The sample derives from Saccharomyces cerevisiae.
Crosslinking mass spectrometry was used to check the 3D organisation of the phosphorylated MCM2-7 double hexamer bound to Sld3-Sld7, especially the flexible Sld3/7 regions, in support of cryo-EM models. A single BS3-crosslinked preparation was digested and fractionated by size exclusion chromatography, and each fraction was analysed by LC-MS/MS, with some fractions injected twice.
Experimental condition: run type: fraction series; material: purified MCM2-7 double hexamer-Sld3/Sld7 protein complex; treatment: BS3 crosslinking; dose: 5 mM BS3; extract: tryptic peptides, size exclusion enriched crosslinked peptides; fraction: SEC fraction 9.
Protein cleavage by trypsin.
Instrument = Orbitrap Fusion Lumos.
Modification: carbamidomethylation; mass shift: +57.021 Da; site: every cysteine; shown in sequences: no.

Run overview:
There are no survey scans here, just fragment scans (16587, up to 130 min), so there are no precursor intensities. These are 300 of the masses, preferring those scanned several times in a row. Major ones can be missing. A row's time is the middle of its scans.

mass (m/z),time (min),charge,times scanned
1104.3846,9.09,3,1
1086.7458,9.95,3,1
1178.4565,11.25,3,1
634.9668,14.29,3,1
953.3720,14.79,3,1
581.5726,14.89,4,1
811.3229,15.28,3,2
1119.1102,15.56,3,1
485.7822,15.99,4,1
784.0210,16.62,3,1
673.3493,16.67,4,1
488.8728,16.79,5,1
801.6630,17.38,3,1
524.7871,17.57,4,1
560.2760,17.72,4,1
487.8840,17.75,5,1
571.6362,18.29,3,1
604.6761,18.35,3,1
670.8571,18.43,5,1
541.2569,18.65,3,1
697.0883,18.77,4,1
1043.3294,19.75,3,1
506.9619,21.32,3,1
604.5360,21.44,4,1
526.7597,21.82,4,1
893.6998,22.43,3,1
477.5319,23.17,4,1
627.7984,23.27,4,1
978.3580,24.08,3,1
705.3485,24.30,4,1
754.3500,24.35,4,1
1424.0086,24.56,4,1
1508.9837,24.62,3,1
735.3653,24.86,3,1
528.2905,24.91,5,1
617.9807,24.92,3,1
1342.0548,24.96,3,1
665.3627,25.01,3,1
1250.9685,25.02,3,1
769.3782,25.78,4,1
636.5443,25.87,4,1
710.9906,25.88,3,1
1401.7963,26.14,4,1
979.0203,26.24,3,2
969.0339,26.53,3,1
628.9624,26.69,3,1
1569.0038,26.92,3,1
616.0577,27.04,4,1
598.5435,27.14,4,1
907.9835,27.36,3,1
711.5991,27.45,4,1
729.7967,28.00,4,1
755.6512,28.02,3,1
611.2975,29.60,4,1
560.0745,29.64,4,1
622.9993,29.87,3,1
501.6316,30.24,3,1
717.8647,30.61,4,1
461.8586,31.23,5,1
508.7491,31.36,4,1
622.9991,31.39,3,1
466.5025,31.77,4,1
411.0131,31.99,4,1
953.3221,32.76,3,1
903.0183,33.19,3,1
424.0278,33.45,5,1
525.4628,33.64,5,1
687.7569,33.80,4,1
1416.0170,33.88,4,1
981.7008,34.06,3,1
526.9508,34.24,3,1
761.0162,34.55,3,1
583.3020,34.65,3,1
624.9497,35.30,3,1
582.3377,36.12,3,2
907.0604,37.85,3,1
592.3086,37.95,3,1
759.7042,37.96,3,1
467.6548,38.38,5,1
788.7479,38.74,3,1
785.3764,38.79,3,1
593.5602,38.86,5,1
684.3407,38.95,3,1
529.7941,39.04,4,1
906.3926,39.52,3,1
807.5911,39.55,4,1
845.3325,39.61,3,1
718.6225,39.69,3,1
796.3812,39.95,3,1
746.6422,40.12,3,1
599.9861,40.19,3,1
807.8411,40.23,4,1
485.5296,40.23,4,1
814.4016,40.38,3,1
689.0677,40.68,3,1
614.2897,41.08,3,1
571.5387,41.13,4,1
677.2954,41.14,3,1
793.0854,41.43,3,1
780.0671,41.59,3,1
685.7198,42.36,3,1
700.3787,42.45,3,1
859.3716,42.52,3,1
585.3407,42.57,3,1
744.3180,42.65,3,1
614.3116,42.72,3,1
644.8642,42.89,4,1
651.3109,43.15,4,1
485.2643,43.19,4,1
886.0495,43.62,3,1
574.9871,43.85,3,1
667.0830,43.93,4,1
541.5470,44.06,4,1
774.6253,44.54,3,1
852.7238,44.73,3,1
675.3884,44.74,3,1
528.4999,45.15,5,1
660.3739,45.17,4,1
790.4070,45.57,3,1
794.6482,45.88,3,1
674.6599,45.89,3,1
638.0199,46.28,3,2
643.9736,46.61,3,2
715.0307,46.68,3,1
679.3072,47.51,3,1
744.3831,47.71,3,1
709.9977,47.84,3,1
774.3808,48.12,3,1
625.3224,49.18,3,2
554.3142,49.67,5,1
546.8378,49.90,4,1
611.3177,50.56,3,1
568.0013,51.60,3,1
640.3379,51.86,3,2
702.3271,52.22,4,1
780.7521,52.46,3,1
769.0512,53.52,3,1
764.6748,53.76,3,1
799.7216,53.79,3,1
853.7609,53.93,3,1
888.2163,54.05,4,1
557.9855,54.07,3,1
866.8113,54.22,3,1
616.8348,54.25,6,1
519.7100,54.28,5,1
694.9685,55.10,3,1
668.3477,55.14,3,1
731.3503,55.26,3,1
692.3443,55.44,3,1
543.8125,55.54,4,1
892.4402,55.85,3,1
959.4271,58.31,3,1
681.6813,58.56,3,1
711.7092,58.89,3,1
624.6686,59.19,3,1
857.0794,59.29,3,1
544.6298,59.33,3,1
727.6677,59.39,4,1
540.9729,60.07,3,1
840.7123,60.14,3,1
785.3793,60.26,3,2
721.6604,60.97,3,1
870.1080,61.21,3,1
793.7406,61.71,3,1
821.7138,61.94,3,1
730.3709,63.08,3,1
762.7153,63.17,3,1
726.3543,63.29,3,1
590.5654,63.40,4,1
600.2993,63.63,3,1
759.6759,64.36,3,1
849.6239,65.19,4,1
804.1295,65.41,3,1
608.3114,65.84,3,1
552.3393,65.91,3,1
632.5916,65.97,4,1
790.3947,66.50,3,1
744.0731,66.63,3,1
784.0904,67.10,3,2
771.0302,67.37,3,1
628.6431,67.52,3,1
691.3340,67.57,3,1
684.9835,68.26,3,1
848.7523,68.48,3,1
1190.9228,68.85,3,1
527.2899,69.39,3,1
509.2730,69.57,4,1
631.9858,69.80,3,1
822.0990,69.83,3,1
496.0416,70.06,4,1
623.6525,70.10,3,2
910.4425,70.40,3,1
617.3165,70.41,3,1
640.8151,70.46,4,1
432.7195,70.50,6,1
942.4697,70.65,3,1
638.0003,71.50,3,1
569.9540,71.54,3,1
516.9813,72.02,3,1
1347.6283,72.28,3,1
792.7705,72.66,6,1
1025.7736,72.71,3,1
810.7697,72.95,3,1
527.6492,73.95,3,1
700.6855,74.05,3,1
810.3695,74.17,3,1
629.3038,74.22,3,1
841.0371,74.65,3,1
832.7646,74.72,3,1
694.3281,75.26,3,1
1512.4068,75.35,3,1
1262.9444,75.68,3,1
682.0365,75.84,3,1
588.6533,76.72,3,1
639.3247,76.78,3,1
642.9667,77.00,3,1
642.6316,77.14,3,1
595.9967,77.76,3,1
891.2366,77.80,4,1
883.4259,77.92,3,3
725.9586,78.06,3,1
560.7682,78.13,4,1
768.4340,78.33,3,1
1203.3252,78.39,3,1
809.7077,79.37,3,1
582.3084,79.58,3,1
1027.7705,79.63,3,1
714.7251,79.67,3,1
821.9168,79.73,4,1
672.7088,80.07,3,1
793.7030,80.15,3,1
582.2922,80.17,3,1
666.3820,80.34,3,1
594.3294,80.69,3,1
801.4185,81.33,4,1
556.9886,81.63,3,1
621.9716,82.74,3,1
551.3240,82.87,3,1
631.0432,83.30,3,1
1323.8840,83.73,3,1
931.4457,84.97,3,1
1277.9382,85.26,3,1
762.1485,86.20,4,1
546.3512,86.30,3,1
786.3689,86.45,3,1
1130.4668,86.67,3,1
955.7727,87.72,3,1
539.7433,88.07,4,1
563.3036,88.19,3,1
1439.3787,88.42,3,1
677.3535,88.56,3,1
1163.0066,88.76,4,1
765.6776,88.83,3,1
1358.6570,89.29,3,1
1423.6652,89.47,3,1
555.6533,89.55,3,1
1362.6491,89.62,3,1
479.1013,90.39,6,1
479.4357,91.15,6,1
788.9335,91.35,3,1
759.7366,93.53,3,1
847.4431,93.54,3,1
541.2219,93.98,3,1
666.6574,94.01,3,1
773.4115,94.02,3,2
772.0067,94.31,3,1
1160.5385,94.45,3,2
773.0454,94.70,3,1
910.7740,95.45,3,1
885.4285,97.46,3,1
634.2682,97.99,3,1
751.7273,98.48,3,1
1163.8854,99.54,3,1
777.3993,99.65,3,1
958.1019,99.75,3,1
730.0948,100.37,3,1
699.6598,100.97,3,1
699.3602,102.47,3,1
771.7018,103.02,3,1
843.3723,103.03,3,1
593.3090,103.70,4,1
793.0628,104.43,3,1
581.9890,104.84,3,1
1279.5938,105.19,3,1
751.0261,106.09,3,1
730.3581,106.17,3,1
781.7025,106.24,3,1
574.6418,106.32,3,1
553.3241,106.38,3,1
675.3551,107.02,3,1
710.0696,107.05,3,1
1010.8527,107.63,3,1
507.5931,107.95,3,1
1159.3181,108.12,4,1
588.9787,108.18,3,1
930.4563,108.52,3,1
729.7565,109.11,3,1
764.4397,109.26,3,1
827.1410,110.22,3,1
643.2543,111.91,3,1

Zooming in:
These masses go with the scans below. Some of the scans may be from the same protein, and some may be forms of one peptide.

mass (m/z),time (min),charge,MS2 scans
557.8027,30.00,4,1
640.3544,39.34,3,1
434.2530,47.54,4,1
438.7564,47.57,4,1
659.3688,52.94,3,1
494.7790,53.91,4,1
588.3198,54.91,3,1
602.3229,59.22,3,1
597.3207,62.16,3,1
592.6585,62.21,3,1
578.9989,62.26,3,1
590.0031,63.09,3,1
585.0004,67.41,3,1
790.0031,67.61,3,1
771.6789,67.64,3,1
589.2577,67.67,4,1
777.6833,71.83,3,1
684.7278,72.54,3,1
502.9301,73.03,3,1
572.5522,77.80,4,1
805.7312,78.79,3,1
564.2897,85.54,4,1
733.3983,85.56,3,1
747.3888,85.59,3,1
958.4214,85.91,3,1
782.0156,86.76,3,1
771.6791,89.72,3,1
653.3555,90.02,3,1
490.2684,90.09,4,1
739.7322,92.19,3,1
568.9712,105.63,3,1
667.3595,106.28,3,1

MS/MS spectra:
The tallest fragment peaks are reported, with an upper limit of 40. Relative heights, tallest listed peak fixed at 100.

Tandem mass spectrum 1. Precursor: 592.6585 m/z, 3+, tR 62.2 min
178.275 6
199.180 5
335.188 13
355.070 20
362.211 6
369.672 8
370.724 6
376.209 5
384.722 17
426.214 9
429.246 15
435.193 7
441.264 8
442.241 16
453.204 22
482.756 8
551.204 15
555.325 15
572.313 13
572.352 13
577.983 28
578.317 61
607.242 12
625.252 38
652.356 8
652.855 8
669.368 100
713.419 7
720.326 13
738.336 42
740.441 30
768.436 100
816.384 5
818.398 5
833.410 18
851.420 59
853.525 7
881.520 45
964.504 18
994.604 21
Call: LRGDINVLLLGDPGTAK with an aluminium ion in place of three protons (+23.958 Da) (unlocalised)
Reliability: 20%
Could also be: IRGDINVLLLGDPGTAK, carrying an aluminium ion in place of three protons (+23.958 Da) at an undetermined site - 20%; anything else - 60%
These differ only by I and L, which have the same mass.
From: DNA replication licensing factor MCM2 (MCM2, P29469) (or a close relative), if the peptide is right
Labelled peaks under the best match: 335.188 = b6++, 376.209 = b7-NH3++, 384.722 = b7++, 441.264 = b8++, 442.241 = b4, 555.325 = b5, 652.356 = b12++, 652.855 = b12++ isotope, 669.368 = b6, 740.441 = a7, 768.436 = b7, 853.525 = a8, 881.520 = b8, 994.604 = b9

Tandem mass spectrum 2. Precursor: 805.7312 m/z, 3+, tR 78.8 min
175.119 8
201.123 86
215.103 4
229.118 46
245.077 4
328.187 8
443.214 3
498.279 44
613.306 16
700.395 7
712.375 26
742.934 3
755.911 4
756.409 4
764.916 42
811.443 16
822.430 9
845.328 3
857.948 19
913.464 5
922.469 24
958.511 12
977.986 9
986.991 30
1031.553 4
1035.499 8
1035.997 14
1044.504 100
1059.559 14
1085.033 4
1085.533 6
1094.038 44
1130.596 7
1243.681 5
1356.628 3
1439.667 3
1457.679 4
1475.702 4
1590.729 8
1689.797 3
Call: DLVDEEADERLATFVVDSHVR
Reliability: 99%
From: DNA replication licensing factor MCM2 (MCM2, P29469)
Labelled peaks: 175.119 = y1, 201.123 = a2, 215.103 = internal-VD, 229.118 = b2, 245.077 = internal-DE, 328.187 = b3, 443.214 = b4, 498.279 = y4, 613.306 = y5, 700.395 = y12++, 712.375 = y6, 755.911 = y13-H2O++, 756.409 = y13-NH3++, 764.916 = y13++, 811.443 = y7, 822.430 = y14++, 857.948 = y15++, 913.464 = y16-H2O++, 922.469 = y16++, 958.511 = y8, 977.986 = y17-H2O++, 986.991 = y17++, 1035.499 = y18-H2O++, 1035.997 = y18-NH3++, 1044.504 = y18++, 1059.559 = y9, 1085.033 = y19-H2O++, 1085.533 = y19-NH3++, 1094.038 = y19++, 1130.596 = y10, 1243.681 = y11, 1356.628 = b12, 1439.667 = b13-H2O, 1457.679 = b13

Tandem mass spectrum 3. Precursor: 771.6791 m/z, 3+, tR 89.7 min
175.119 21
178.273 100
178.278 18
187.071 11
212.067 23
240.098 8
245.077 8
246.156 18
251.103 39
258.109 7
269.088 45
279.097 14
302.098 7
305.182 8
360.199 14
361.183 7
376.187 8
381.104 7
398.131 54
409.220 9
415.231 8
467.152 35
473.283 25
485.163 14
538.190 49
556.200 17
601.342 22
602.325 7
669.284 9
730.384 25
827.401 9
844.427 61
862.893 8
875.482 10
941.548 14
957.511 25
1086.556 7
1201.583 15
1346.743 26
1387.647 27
Call: N[Ammonia-loss]NGESAIEQGEDEINEQLNAR
Reliability: 35%
Could also be: NN[Ammonia-loss]GESAIEQGEDEINEQLNAR - 35%; anything else - 30%
The fragments leave the site open.
From: DNA replication licensing factor MCM2 (MCM2, P29469), if the peptide is right
Labelled peaks under the best match: 175.119 = y1, 187.071 = internal-GE, 212.067 = b2, 240.098 = internal-EQ-H2O, 245.077 = internal-ED, 246.156 = y2, 258.109 = internal-EQ, 269.088 = b3, 302.098 = internal-GED, 360.199 = y3, 381.104 = b4-NH3, 398.131 = b4, 467.152 = b5-H2O, 473.283 = y4, 485.163 = b5, 538.190 = b6-H2O, 556.200 = b6, 601.342 = y5, 669.284 = b7, 730.384 = y6, 827.401 = y7-NH3, 844.427 = y7, 957.511 = y8, 1086.556 = y9, 1201.583 = y10, 1387.647 = y12

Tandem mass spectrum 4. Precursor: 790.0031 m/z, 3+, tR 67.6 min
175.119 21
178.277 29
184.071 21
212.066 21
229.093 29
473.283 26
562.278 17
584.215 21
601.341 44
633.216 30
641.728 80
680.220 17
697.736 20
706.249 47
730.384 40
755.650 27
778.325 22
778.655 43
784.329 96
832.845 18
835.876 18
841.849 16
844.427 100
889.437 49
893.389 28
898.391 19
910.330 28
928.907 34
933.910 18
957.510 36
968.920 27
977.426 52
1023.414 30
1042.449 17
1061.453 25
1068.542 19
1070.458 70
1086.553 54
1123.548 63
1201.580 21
Call: NNGESAIEQGEDEINEQLNAR and a calcium ion in place of two protons (+37.947 Da), position not fixed by the fragments
Reliability: 90%
From: DNA replication licensing factor MCM2 (MCM2, P29469)
Labelled peaks: 175.119 = y1, 212.066 = b2-NH3, 229.093 = b2, 473.283 = y4, 601.341 = y5, 730.384 = y6, 784.329 = precursor-NH3+++, 832.845 = y14-H2O++, 841.849 = y14++, 844.427 = y7, 898.391 = y15++, 933.910 = y16++, 957.510 = y8, 968.920 = y17-NH3++, 977.426 = y17++, 1061.453 = y19-H2O++, 1068.542 = y9-H2O, 1070.458 = y19++, 1086.553 = y9, 1201.580 = y10

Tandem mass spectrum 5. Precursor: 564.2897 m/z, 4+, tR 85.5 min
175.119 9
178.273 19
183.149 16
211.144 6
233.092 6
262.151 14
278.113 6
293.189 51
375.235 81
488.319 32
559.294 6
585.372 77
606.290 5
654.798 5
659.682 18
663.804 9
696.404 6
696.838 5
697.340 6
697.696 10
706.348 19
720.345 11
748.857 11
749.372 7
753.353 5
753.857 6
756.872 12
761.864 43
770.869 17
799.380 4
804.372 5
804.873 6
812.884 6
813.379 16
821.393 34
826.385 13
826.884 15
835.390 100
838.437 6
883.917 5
Call: YNSTLPLAQNVSLTEPILSR, carrying a calcium ion in place of two protons (+37.947 Da) at an undetermined site
Reliability: 40%
Could also be: anything else - 60%
From: DNA replication licensing factor MCM2 (MCM2, P29469), if the peptide is right
Labelled peaks: 175.119 = y1, 183.149 = internal-LP-CO, 211.144 = internal-LP, 262.151 = y2, 278.113 = b2, 293.189 = y5++, 375.235 = y3, 488.319 = y4, 585.372 = y5, 835.390 = y7-H2O, 838.437 = y15++

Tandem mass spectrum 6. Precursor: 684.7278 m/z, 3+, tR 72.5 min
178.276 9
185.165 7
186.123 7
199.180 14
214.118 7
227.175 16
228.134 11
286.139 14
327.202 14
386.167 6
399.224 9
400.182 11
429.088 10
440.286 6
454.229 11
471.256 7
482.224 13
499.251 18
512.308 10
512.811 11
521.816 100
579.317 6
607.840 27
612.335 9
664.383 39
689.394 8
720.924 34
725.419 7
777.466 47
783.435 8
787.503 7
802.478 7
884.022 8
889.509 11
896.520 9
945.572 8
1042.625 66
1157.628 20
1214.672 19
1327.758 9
Call: GDINVLLLGDPGTAKSQILK
Reliability: 45%
Could also be: GDINVLLLGDPGTAKSQLLK - 45%
These differ only by I and L, which have the same mass.
From: DNA replication licensing factor MCM2 (MCM2, P29469) (or a close relative)
Labelled peaks under the best match: 186.123 = internal-NV-CO, 199.180 = internal-LL-CO, 214.118 = internal-NV, 227.175 = internal-LL, 228.134 = internal-IN, 286.139 = b3, 327.202 = internal-INV, 399.224 = internal-LLGD, 400.182 = b4, 440.286 = internal-INVL, 471.256 = a5, 482.224 = b5-NH3, 499.251 = b5, 512.811 = y10-H2O++, 521.816 = y10++, 607.840 = y12++, 612.335 = b6, 664.383 = y13++, 720.924 = y14++, 725.419 = b7, 777.466 = y15++, 787.503 = y7, 884.022 = y17++, 945.572 = y9, 1042.625 = y10, 1214.672 = y12, 1327.758 = y13

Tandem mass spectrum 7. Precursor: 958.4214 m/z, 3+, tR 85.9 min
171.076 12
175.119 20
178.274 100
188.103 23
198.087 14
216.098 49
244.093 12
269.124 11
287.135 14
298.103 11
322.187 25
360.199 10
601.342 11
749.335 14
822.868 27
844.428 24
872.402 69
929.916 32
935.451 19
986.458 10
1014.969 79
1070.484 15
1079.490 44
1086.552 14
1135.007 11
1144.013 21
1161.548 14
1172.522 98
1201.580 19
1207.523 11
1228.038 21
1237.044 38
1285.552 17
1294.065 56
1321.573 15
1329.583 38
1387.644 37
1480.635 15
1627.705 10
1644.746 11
Call: NTANEGEEGLDVFSWTEEEEREFR
Reliability: 99%
From: DNA replication licensing factor MCM2 (MCM2, P29469)
Labelled peaks: 175.119 = y1, 188.103 = a2, 198.087 = b2-H2O, 216.098 = b2, 244.093 = internal-NE, 269.124 = b3-H2O, 287.135 = b3, 322.187 = y2, 749.335 = y11++, 822.868 = y12++, 872.402 = y13++, 929.916 = y14++, 986.458 = y15++, 1014.969 = y16++, 1070.484 = y17-H2O++, 1079.490 = y17++, 1135.007 = y18-H2O++, 1144.013 = y18++, 1172.522 = y19++, 1207.523 = y9-NH3, 1228.038 = y20-H2O++, 1237.044 = y20++, 1285.552 = y21-NH3++, 1294.065 = y21++, 1329.583 = y22++, 1480.635 = y11-NH3, 1627.705 = y12-NH3

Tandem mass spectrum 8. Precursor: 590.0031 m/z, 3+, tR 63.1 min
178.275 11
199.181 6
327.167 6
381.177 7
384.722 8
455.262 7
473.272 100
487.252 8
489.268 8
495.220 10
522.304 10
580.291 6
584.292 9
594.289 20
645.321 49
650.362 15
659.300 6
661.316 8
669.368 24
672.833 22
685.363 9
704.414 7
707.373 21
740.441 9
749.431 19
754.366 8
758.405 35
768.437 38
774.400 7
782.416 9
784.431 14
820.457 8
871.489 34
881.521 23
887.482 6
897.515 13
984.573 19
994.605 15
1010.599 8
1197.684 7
Call: not identified

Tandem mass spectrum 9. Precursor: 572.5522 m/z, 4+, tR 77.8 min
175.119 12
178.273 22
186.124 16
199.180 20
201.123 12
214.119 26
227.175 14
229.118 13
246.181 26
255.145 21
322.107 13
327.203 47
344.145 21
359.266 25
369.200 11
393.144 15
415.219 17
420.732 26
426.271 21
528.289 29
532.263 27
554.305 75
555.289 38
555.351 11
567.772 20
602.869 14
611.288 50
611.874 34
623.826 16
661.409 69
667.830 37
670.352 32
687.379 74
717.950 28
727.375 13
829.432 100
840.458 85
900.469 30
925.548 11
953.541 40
Call: DRGIIDK[Acetyl]IISSM[Oxidation]APSIYGHR
Reliability: 90%
From: DNA replication licensing factor MCM2 (MCM2, P29469)
Labelled peaks: 175.119 = y1, 199.180 = internal-II-CO, 201.123 = internal-IS, 227.175 = internal-II, 229.118 = internal-ID, 322.107 = internal-SSM[Oxidation], 369.200 = y3, 393.144 = internal-SSM[Oxidation]A, 415.219 = y7++, 420.732 = b7++, 532.263 = y4, 567.772 = y10++, 611.288 = y11++, 667.830 = y12++, 670.352 = b6, 829.432 = y7, 840.458 = b7, 900.469 = y8, 925.548 = a8, 953.541 = b8

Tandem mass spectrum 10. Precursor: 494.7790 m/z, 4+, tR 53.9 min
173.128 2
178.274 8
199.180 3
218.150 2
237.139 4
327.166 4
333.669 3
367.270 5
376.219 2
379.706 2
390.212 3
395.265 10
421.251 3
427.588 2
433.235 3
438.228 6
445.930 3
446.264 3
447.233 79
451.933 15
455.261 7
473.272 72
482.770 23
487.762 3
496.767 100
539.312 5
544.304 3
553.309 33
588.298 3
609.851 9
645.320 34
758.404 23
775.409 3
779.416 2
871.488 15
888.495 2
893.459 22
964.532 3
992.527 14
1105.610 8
Call: HSIRGDINVLLLGDPGTAK
Reliability: 99%
From: DNA replication licensing factor MCM2 (MCM2, P29469)
Labelled peaks: 218.150 = y2, 237.139 = y5++, 327.166 = internal-PGTA, 333.669 = b6++, 376.219 = y4, 379.706 = y8++, 390.212 = b7++, 438.228 = b8-H2O++, 447.233 = b8++, 455.261 = y5-H2O, 473.272 = y5, 487.762 = b9-H2O++, 496.767 = b9++, 544.304 = b10-H2O++, 553.309 = b10++, 588.298 = y6, 609.851 = b11++, 645.320 = y7, 758.404 = y8, 779.416 = b7, 871.488 = y9, 893.459 = b8, 964.532 = a9, 992.527 = b9, 1105.610 = b10

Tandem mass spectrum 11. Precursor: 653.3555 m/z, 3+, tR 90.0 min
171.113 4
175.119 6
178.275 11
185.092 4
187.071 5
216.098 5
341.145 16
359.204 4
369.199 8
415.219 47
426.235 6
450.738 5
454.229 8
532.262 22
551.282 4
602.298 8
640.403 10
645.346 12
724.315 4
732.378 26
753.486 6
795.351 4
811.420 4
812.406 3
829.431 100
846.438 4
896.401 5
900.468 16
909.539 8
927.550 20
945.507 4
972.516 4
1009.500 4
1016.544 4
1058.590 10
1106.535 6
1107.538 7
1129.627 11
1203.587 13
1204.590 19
Against scan 9, the neutral mass is about 329.14 Da lighter. The peaks in common include that scan's y1, y3, y4, y7, y7++ and y8.
Call: GIIDKIISSMAPSIYGHR
Reliability: 99%
From: DNA replication licensing factor MCM2 (MCM2, P29469)
Labelled peaks: 171.113 = b2, 175.119 = y1, 185.092 = internal-PS, 369.199 = y3, 415.219 = y7++, 450.738 = y8++, 532.262 = y4, 640.403 = b6, 645.346 = y5, 732.378 = y6, 753.486 = b7, 811.420 = y7-H2O, 812.406 = y7-NH3, 829.431 = y7, 900.468 = y8, 909.539 = b9-H2O, 927.550 = b9, 1058.590 = b10, 1129.627 = b11
Further peaks fit a co-eluting peptide: DAIPENLPPLTADFAEDK [z=3] - 187.071 = b2, 724.315 = y6, 795.351 = y7, 896.401 = y8, 1106.535 = y10, 1203.587 = y11

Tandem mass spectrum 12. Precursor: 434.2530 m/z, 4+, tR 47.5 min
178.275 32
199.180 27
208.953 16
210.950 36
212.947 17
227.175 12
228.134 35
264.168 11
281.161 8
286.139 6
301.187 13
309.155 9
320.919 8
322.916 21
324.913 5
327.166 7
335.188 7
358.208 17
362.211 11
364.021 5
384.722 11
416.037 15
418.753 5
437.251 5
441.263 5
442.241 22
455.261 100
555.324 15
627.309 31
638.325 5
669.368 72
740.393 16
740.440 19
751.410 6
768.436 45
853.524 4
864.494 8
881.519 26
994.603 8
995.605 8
Call: LRGDINVLLLGDPGT[Dehydrated]AK
Reliability: 45%
Could also be: IRGDINVLLLGDPGT[Dehydrated]AK - 45%
These differ only by I and L, which have the same mass.
From: DNA replication licensing factor MCM2 (MCM2, P29469) (or a close relative)
Labelled peaks under the best match: 199.180 = internal-LL-CO, 227.175 = internal-LL, 228.134 = y5++, 286.139 = internal-GDI, 301.187 = y3, 309.155 = internal-PGT[Dehydrated]A, 335.188 = b6++, 358.208 = y4, 384.722 = b7++, 437.251 = y5-H2O, 441.263 = b8++, 442.241 = b4, 455.261 = y5, 555.324 = b5, 627.309 = y7, 669.368 = b6, 740.393 = y8, 740.440 = a7, 751.410 = b7-NH3, 768.436 = b7, 853.524 = a8, 864.494 = b8-NH3, 881.519 = b8, 994.603 = b9, 995.605 = b9 isotope

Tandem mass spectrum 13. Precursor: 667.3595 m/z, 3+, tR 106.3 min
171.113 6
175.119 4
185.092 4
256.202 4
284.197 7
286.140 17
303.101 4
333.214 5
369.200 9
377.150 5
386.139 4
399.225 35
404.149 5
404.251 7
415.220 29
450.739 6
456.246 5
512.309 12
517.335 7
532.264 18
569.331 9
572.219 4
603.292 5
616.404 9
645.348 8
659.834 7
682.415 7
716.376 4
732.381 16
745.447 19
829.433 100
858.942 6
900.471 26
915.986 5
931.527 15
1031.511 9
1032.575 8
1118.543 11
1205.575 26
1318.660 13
Relative to scan 11, the neutral mass is about 42.01 Da heavier. Recurring here: that scan's y3, y4, y5, y6, y7, y7++, y8 and y8++. Moved by the same mass: scan 11's b6 to 682.415.
Call: GIIDK[Acetyl]IISSMAPSIYGHR
Reliability: 90%
From: DNA replication licensing factor MCM2 (MCM2, P29469)
Labelled peaks: 171.113 = b2, 175.119 = y1, 185.092 = internal-PS, 256.202 = a3, 284.197 = b3, 286.140 = internal-DK[Acetyl], 369.200 = y3, 377.150 = internal-SSMA, 399.225 = b4, 415.220 = y7++, 450.739 = y8++, 512.309 = internal-IIDK[Acetyl], 532.264 = y4, 569.331 = b5, 603.292 = y11++, 645.348 = y5, 659.834 = y12++, 682.415 = b6, 716.376 = y13++, 732.381 = y6, 829.433 = y7, 858.942 = y15++, 900.471 = y8, 1031.511 = y9, 1118.543 = y10, 1205.575 = y11, 1318.660 = y12

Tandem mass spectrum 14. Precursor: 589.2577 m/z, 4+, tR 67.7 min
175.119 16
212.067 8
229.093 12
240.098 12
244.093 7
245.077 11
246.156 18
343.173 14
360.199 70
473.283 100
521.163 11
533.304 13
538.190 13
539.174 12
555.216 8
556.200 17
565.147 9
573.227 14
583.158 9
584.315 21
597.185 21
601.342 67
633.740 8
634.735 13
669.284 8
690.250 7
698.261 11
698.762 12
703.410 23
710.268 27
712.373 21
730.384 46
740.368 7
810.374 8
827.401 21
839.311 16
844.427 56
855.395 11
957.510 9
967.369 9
Compared with scan 4, the neutral mass is about 13.99 Da lighter. Shared peaks include scan 4's b2, y1, y4, y5, y6, y7 and y8.
Call: NNGESAIEQGEDEINEQLNAR with an aluminium ion in place of three protons (+23.958 Da) (unlocalised)
Reliability: 90%
From: DNA replication licensing factor MCM2 (MCM2, P29469)
Labelled peaks: 175.119 = y1, 212.067 = b2-NH3, 229.093 = b2, 244.093 = internal-NE, 245.077 = internal-ED, 246.156 = y2, 343.173 = y3-NH3, 360.199 = y3, 473.283 = y4, 584.315 = y5-NH3, 597.185 = b6, 601.342 = y5, 710.268 = b7, 712.373 = y6-H2O, 730.384 = y6, 827.401 = y7-NH3, 839.311 = b8, 844.427 = y7, 957.510 = y8, 967.369 = b9

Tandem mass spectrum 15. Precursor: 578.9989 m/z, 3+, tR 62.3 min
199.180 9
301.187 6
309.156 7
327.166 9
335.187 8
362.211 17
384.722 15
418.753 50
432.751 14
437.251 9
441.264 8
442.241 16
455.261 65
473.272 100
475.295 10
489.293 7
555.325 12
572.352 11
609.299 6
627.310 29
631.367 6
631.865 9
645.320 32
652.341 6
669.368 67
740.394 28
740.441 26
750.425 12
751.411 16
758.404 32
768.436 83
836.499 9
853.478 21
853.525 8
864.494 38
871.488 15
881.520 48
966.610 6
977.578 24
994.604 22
Call: unassigned

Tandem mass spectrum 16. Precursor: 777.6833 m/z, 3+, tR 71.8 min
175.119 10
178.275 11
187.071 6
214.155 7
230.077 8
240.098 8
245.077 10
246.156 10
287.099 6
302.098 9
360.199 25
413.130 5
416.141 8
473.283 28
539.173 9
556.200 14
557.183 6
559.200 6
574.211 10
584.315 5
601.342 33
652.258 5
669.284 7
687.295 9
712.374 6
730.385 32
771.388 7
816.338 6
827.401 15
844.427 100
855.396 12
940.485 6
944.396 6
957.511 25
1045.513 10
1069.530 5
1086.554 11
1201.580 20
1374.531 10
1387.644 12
Relative to scan 14, this peptide measures about 22.97 Da lighter. Shared peaks include scan 14's y1, y2, y3, y4, y5, y6, y7 and y8. Moved by the same mass: that scan's b6 to 574.211, b7 to 687.295, b8 to 816.338, b9 to 944.396.
Call: NN[Deamidated]GESAIEQGEDEINEQLNAR
Reliability: 65%
Could also be: N[Deamidated]NGESAIEQGEDEINEQLNAR - 35%
The fragments leave the site open.
From: DNA replication licensing factor MCM2 (MCM2, P29469)
Labelled peaks under the best match: 175.119 = y1, 187.071 = internal-GE, 230.077 = b2, 245.077 = internal-ED, 246.156 = y2, 287.099 = b3, 302.098 = internal-N[Deamidated]GE, 360.199 = y3, 416.141 = b4, 473.283 = y4, 556.200 = b6-H2O, 557.183 = b6-NH3, 574.211 = b6, 584.315 = y5-NH3, 601.342 = y5, 669.284 = b7-H2O, 687.295 = b7, 712.374 = y6-H2O, 730.385 = y6, 816.338 = b8, 827.401 = y7-NH3, 844.427 = y7, 940.485 = y8-NH3, 944.396 = b9, 957.511 = y8, 1069.530 = y9-NH3, 1086.554 = y9, 1201.580 = y10, 1374.531 = b13, 1387.644 = y12

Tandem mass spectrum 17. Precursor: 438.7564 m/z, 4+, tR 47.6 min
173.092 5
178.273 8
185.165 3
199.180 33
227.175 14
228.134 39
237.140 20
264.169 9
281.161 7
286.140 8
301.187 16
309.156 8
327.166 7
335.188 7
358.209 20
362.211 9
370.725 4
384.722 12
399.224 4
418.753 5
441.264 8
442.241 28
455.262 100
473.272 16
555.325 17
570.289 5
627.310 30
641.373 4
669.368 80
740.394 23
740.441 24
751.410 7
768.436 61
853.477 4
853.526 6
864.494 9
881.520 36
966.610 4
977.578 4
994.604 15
Call: LRGDINVLLLGDPGTAK
Reliability: 45%
Could also be: IRGDINVLLLGDPGTAK - 45%
These differ only by I and L, which have the same mass.
From: DNA replication licensing factor MCM2 (MCM2, P29469) (or a close relative)
Labelled peaks under the best match: 173.092 = internal-TA, 199.180 = internal-LL-CO, 227.175 = internal-LL, 228.134 = y5-H2O++, 237.140 = y5++, 286.140 = y6-NH3++, 301.187 = y3-H2O, 327.166 = internal-PGTA, 335.188 = b6++, 358.209 = y4-H2O, 384.722 = b7++, 399.224 = internal-LLGD, 441.264 = b8++, 442.241 = b4, 455.262 = y5-H2O, 473.272 = y5, 555.325 = b5, 570.289 = y6-H2O, 627.310 = y7-H2O, 641.373 = a6, 669.368 = b6, 740.394 = y8-H2O, 740.441 = a7, 751.410 = b7-NH3, 768.436 = b7, 853.477 = y9-H2O, 853.526 = a8, 864.494 = b8-NH3, 881.520 = b8, 966.610 = a9, 977.578 = b9-NH3, 994.604 = b9

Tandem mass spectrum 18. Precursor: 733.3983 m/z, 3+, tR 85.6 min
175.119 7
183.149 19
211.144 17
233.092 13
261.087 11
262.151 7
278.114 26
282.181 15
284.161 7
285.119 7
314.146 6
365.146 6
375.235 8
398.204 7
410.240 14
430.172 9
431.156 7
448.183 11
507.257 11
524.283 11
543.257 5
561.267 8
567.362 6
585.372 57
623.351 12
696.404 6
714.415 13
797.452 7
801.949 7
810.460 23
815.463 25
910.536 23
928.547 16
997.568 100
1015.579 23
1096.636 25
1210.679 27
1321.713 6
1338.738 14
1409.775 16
Call: no peptide assigned

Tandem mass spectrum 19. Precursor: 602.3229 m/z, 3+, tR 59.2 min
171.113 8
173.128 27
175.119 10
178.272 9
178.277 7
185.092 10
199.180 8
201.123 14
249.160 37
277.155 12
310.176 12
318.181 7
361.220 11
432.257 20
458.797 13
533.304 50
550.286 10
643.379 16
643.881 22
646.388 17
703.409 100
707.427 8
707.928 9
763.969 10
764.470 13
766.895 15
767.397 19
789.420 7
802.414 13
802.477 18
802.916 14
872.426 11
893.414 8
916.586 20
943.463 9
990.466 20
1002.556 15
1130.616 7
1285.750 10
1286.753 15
Call: no peptide assigned

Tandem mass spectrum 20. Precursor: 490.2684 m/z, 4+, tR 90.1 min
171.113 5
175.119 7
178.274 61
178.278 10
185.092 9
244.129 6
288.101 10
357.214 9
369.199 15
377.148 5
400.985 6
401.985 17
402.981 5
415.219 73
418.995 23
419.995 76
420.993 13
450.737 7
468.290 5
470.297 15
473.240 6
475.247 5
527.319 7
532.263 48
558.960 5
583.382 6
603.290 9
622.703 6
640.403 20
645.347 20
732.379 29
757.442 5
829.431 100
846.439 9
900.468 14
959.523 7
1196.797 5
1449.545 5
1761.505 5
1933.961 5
Same neutral mass as scan 11, in a different charge state and at about the same time. Shared peaks include scan 11's y3, y4, y5, y6, y7, y7++, y8 and y8++.
Call: GIIDKIISSMAPSIYGHR
Reliability: 99%
From: DNA replication licensing factor MCM2 (MCM2, P29469)
Labelled peaks: 171.113 = b2, 175.119 = y1, 185.092 = internal-PS, 244.129 = internal-DK, 357.214 = internal-IDK, 369.199 = y3, 377.148 = internal-SSMA, 415.219 = y7++, 450.737 = y8++, 470.297 = internal-IIDK, 527.319 = b5, 532.263 = y4, 558.960 = y15+++, 603.290 = y11++, 640.403 = b6, 645.347 = y5, 732.379 = y6, 829.431 = y7, 900.468 = y8

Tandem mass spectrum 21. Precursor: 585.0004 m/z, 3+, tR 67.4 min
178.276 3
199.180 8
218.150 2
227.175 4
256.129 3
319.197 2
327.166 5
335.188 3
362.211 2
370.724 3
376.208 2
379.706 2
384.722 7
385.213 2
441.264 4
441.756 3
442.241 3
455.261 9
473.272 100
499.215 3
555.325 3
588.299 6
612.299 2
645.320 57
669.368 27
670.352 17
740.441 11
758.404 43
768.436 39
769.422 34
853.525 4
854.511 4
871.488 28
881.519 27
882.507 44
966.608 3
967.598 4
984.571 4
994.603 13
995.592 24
Call: LRGDIN[Deamidated]VLLLGDPGTAK
Reliability: 45%
Could also be: IRGDIN[Deamidated]VLLLGDPGTAK - 45%
These differ only by I and L, which have the same mass.
From: DNA replication licensing factor MCM2 (MCM2, P29469) (or a close relative)
Labelled peaks under the best match: 199.180 = internal-LL-CO, 218.150 = y2, 227.175 = internal-LL, 256.129 = internal-PGT, 319.197 = y3, 327.166 = b6-NH3++, 376.208 = b7-H2O++, 379.706 = y8++, 385.213 = b7++, 441.756 = b8++, 442.241 = b4, 455.261 = y5-H2O, 473.272 = y5, 555.325 = b5, 588.299 = y6, 645.320 = y7, 670.352 = b6, 758.404 = y8, 769.422 = b7, 854.511 = a8, 871.488 = y9, 882.507 = b8, 967.598 = a9, 984.571 = y10, 995.592 = b9

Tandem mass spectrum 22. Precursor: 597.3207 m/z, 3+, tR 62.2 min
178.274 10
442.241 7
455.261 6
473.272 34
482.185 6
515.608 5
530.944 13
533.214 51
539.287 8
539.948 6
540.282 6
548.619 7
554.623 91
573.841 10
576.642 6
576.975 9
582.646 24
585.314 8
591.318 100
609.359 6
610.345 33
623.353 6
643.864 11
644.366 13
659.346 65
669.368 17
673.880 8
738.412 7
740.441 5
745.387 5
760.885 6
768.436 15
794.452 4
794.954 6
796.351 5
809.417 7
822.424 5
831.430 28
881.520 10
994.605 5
Call: LRGDINVLLLGDPGTAK plus a calcium ion in place of two protons (+37.947 Da), site not determined
Reliability: 45%
Could also be: IRGDINVLLLGDPGTAK and a calcium ion in place of two protons (+37.947 Da), position not fixed by the fragments - 45%
These differ only by I and L, which have the same mass.
From: DNA replication licensing factor MCM2 (MCM2, P29469) (or a close relative)
Labelled peaks under the best match: 442.241 = b4, 455.261 = y5-H2O, 473.272 = y5, 591.318 = precursor-H2O+++, 659.346 = b12++, 669.368 = b6, 740.441 = a7, 760.885 = y15++, 768.436 = b7, 796.351 = y8, 822.424 = b16++, 881.520 = b8, 994.605 = b9

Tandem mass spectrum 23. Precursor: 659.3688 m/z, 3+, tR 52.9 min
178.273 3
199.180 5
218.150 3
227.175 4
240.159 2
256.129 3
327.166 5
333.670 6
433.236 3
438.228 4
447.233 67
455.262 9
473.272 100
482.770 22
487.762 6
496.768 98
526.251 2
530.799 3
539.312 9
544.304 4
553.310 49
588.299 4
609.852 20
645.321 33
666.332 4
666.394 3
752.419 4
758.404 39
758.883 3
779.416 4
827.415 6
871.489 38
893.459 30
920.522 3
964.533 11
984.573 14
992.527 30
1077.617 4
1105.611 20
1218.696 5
The same neutral mass as scan 10, in a different charge state. Recurring here: that scan's b10++, b11++, y2, y5, y6, y7, y8 and y9.
Call: HSIRGDINVLLLGDPGTAK
Reliability: 99%
From: DNA replication licensing factor MCM2 (MCM2, P29469)
Labelled peaks: 199.180 = internal-LL-CO, 218.150 = y2, 227.175 = internal-LL, 256.129 = internal-PGT, 327.166 = internal-PGTA, 333.670 = b6++, 438.228 = b8-H2O++, 447.233 = b8++, 455.262 = y5-H2O, 473.272 = y5, 487.762 = b9-H2O++, 496.768 = b9++, 544.304 = b10-H2O++, 553.310 = b10++, 588.299 = y6, 609.852 = b11++, 645.321 = y7, 666.332 = b6, 666.394 = b12++, 752.419 = b14++, 758.404 = y8, 779.416 = b7, 871.489 = y9, 893.459 = b8, 964.533 = a9, 984.573 = y10, 992.527 = b9, 1077.617 = a10, 1105.611 = b10, 1218.696 = b11

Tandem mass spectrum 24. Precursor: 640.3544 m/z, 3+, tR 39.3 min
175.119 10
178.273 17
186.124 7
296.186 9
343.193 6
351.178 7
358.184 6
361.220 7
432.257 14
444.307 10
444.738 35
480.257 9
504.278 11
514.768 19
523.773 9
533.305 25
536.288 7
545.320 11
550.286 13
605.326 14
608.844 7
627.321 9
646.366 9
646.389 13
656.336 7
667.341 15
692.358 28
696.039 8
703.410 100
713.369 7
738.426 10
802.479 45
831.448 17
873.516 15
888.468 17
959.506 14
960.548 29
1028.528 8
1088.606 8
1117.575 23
Call: RAVFATGQGASAVGLTASVR
Reliability: 99%
From: DNA replication licensing factor MCM2 (MCM2, P29469)
Labelled peaks: 175.119 = y1, 343.193 = b7-H2O++, 361.220 = y3, 432.257 = y4, 444.738 = b9++, 480.257 = b10++, 514.768 = b11-H2O++, 523.773 = b11++, 533.305 = y5, 536.288 = y12-NH3++, 545.320 = b5, 550.286 = b12-H2O++, 646.366 = b6, 646.389 = y6, 703.410 = y7, 802.479 = y8, 831.448 = b8, 873.516 = y9, 888.468 = b9, 959.506 = b10, 960.548 = y10, 1028.528 = b11-H2O, 1088.606 = y12, 1117.575 = b12

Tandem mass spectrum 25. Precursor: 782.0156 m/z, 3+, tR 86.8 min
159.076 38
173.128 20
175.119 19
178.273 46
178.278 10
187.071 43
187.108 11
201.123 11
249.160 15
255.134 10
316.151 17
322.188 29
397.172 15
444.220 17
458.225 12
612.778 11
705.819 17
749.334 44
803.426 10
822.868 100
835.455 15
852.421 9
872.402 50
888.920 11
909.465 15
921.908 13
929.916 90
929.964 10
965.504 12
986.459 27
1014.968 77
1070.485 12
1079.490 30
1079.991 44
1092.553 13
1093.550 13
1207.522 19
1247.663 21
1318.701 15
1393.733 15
Compared with scan 7, the neutral mass is about 529.22 Da lighter. Shared peaks include scan 7's y2, y11++, y12++, y13++, y14++, y15++, y16++ and y17++.
Call: GEEGLDVFSWTEEEEREFR
Reliability: 99%
From: DNA replication licensing factor MCM2 (MCM2, P29469)
Labelled peaks: 159.076 = a2, 175.119 = y1, 187.071 = b2, 322.188 = y2, 612.778 = y9++, 705.819 = y10++, 749.334 = y11++, 822.868 = y12++, 872.402 = y13++, 929.916 = y14++, 986.459 = y15++, 1014.968 = y16++, 1070.485 = y17-H2O++, 1079.490 = y17++, 1079.991 = y17++ isotope, 1207.522 = y9-NH3

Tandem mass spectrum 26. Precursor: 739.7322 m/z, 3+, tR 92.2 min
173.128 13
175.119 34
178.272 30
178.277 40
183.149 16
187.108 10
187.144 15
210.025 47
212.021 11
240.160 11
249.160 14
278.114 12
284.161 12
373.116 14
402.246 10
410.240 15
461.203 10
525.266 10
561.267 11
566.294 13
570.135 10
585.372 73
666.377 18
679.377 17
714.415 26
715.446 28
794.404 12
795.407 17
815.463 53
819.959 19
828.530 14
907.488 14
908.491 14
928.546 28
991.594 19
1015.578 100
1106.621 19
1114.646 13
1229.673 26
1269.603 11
Call: YNSTLPLAQN[Deamidated]VSLTEPILSR
Reliability: 95%
From: DNA replication licensing factor MCM2 (MCM2, P29469)
Labelled peaks: 175.119 = y1, 187.108 = internal-VS, 278.114 = b2, 410.240 = internal-PLAQ, 525.266 = internal-PLAQN[Deamidated], 561.267 = b5-H2O, 585.372 = y5, 714.415 = y6, 815.463 = y7, 819.959 = y15++, 928.546 = y8, 1015.578 = y9, 1114.646 = y10, 1229.673 = y11

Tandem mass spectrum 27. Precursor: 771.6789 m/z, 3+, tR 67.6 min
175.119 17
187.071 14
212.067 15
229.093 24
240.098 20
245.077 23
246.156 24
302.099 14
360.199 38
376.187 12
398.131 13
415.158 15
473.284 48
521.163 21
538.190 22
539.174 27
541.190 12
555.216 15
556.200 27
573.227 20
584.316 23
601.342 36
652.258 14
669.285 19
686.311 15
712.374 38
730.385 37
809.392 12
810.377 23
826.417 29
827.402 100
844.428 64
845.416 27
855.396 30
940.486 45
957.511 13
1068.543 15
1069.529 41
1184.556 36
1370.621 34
Call: not identified

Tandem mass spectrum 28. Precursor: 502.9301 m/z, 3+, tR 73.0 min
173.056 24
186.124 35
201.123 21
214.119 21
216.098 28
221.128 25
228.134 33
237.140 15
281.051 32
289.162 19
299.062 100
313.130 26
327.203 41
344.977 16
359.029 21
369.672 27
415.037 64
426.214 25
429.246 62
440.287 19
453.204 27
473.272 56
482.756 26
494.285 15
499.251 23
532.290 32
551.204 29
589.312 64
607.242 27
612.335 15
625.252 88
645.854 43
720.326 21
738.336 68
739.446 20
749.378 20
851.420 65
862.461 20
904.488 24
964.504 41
Call: not identified

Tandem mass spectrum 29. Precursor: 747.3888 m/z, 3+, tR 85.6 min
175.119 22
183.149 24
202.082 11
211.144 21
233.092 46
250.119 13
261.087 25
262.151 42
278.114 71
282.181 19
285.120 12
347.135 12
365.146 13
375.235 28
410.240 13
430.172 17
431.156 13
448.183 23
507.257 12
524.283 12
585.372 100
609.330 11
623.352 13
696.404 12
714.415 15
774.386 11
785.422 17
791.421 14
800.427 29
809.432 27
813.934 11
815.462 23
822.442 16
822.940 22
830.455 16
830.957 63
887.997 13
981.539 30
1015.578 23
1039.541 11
Call: no peptide assigned

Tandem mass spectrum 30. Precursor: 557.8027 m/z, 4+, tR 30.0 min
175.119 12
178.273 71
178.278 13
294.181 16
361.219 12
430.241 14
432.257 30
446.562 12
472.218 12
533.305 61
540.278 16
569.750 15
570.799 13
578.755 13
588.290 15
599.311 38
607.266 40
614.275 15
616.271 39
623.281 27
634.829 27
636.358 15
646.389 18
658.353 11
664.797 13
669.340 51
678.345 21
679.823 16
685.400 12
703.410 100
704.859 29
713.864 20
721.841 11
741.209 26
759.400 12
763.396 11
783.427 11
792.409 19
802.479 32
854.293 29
Compared with scan 24, this peptide measures about 309.14 Da heavier. Recurring here: scan 24's y1, y3, y4, y5, y6, y7 and y8. Moved by the same mass, divided by the ion's charge: scan 24's b9++ to 599.311 (b12++ here), b10++ to 634.829 (b13++ here), b11++ to 678.345 (b14++ here).
Call: TAHRAVFATGQGASAVGLTASVR
Reliability: 99%
From: DNA replication licensing factor MCM2 (MCM2, P29469)
Labelled peaks: 175.119 = y1, 361.219 = y3, 432.257 = y4, 533.305 = y5, 570.799 = b11++, 599.311 = b12++, 634.829 = b13++, 636.358 = b6, 646.389 = y6, 669.340 = b14-H2O++, 678.345 = b14++, 685.400 = y7-H2O, 703.410 = y7, 704.859 = b15-H2O++, 713.864 = b15++, 763.396 = b16++, 783.427 = b7, 802.479 = y8

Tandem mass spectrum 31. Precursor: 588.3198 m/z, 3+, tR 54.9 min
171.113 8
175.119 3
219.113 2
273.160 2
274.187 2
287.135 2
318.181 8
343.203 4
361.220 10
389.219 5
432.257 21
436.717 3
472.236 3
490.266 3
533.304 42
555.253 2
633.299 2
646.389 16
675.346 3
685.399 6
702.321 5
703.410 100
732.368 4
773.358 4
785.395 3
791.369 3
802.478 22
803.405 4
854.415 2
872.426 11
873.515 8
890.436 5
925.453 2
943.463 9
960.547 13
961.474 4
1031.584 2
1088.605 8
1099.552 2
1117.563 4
Compared with scan 24, the neutral mass is about 156.10 Da lighter. Recurring here: that scan's y4, y5, y6, y7, y8, y9, y10 and y12. Moved by the same mass: scan 24's b5 to 389.219 (b4 here), b6 to 490.266 (b5 here), b8 to 675.346 (b7 here), b9 to 732.368 (b8 here), b10 to 803.405 (b9 here).
Call: AVFATGQGASAVGLTASVR
Reliability: 99%
From: DNA replication licensing factor MCM2 (MCM2, P29469)
Labelled peaks: 171.113 = b2, 175.119 = y1, 219.113 = internal-FA, 274.187 = y2, 287.135 = internal-TGQ, 318.181 = b3, 361.220 = y3, 389.219 = b4, 432.257 = y4, 490.266 = b5, 533.304 = y5, 646.389 = y6, 675.346 = b7, 685.399 = y7-H2O, 703.410 = y7, 732.368 = b8, 785.395 = b9-H2O, 802.478 = y8, 803.405 = b9, 872.426 = b10-H2O, 873.515 = y9, 890.436 = b10, 943.463 = b11-H2O, 960.547 = y10, 961.474 = b11, 1031.584 = y11, 1088.605 = y12, 1099.552 = b13-H2O, 1117.563 = b13

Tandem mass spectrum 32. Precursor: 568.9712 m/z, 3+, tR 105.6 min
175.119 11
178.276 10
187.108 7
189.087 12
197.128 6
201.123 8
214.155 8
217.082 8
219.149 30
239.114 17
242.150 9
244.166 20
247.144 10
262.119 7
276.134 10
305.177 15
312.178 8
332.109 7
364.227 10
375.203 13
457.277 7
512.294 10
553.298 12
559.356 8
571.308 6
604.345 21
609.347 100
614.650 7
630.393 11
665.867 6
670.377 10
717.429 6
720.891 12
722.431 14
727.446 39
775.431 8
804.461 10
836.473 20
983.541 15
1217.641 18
Call: DIK[Acetyl]TAVACSLFGGVPK
Reliability: 30%
Could also be: [Acetyl]-DIKTAVACSLFGGVPK - 10%; anything else - 60%
The fragments leave the site open.
From: DNA replication licensing factor MCM2 (MCM2, P29469), if the peptide is right
Labelled peaks under the best match: 201.123 = a2, 244.166 = y2, 457.277 = y5, 553.298 = b5-H2O, 571.308 = b5, 604.345 = y6, 670.377 = b6, 717.429 = y7, 804.461 = y8

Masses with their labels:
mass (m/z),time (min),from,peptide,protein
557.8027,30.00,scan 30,TAHRAVFATGQGASAVGLTASVR,MCM2
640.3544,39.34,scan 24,RAVFATGQGASAVGLTASVR,MCM2
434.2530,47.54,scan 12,LRGDINVLLLGDPGT[Dehydrated]AK (I or L uncertain),MCM2 (or a close relative)
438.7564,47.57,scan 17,LRGDINVLLLGDPGTAK (I or L uncertain),MCM2 (or a close relative)
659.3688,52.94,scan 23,HSIRGDINVLLLGDPGTAK,MCM2
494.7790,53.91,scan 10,HSIRGDINVLLLGDPGTAK,MCM2
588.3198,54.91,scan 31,AVFATGQGASAVGLTASVR,MCM2
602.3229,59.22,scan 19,unassigned,-
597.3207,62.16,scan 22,LRGDINVLLLGDPGTAK with a calcium ion in place of two protons (+37.947 Da) (unlocalised) (I or L uncertain),MCM2 (or a close relative)
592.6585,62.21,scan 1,LRGDINVLLLGDPGTAK with an aluminium ion in place of three protons (+23.958 Da) (unlocalised) (only a guess),"MCM2 (or a close relative), if the peptide is right"
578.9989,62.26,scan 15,unassigned,-
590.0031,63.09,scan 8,unassigned,-
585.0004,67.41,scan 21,LRGDIN[Deamidated]VLLLGDPGTAK (I or L uncertain),MCM2 (or a close relative)
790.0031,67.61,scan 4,"NNGESAIEQGEDEINEQLNAR and a calcium ion in place of two protons (+37.947 Da), position not fixed by the fragments",MCM2
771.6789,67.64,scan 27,unassigned,-
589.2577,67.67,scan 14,"NNGESAIEQGEDEINEQLNAR plus an aluminium ion in place of three protons (+23.958 Da), site not determined",MCM2
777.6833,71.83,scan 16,NN[Deamidated]GESAIEQGEDEINEQLNAR (site uncertain),MCM2
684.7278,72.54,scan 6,GDINVLLLGDPGTAKSQILK (I or L uncertain),MCM2 (or a close relative)
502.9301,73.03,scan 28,unassigned,-
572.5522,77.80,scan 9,DRGIIDK[Acetyl]IISSM[Oxidation]APSIYGHR,MCM2
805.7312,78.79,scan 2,DLVDEEADERLATFVVDSHVR,MCM2
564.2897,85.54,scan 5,"YNSTLPLAQNVSLTEPILSR, carrying a calcium ion in place of two protons (+37.947 Da) at an undetermined site (only a guess)","MCM2, if the peptide is right"
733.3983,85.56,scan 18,unassigned,-
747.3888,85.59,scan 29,unassigned,-
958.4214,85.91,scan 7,NTANEGEEGLDVFSWTEEEEREFR,MCM2
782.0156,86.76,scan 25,GEEGLDVFSWTEEEEREFR,MCM2
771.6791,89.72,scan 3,N[Ammonia-loss]NGESAIEQGEDEINEQLNAR (only a guess),"MCM2, if the peptide is right"
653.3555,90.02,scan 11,GIIDKIISSMAPSIYGHR,MCM2
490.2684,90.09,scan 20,GIIDKIISSMAPSIYGHR,MCM2
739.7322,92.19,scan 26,YNSTLPLAQN[Deamidated]VSLTEPILSR,MCM2
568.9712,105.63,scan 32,DIK[Acetyl]TAVACSLFGGVPK (only a guess),"MCM2, if the peptide is right"
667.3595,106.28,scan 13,GIIDK[Acetyl]IISSMAPSIYGHR,MCM2

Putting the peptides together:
- Scans 2, 4, 6, 7, 9, 10, 11, 12, 13, 14, 16, 17, 20, 21, 22, 23, 24, 25, 26, 30 and 31: 13 peptides of DNA replication licensing factor MCM2 (MCM2, P29469). These scans cover residues 462-485, 490-509, 531-554, 559-581, 657-676, 685-705 and 721-741 of its 868 residues. 2 of the peptides could also come from a close relative. Scans 1, 3, 5 and 32 may belong here too.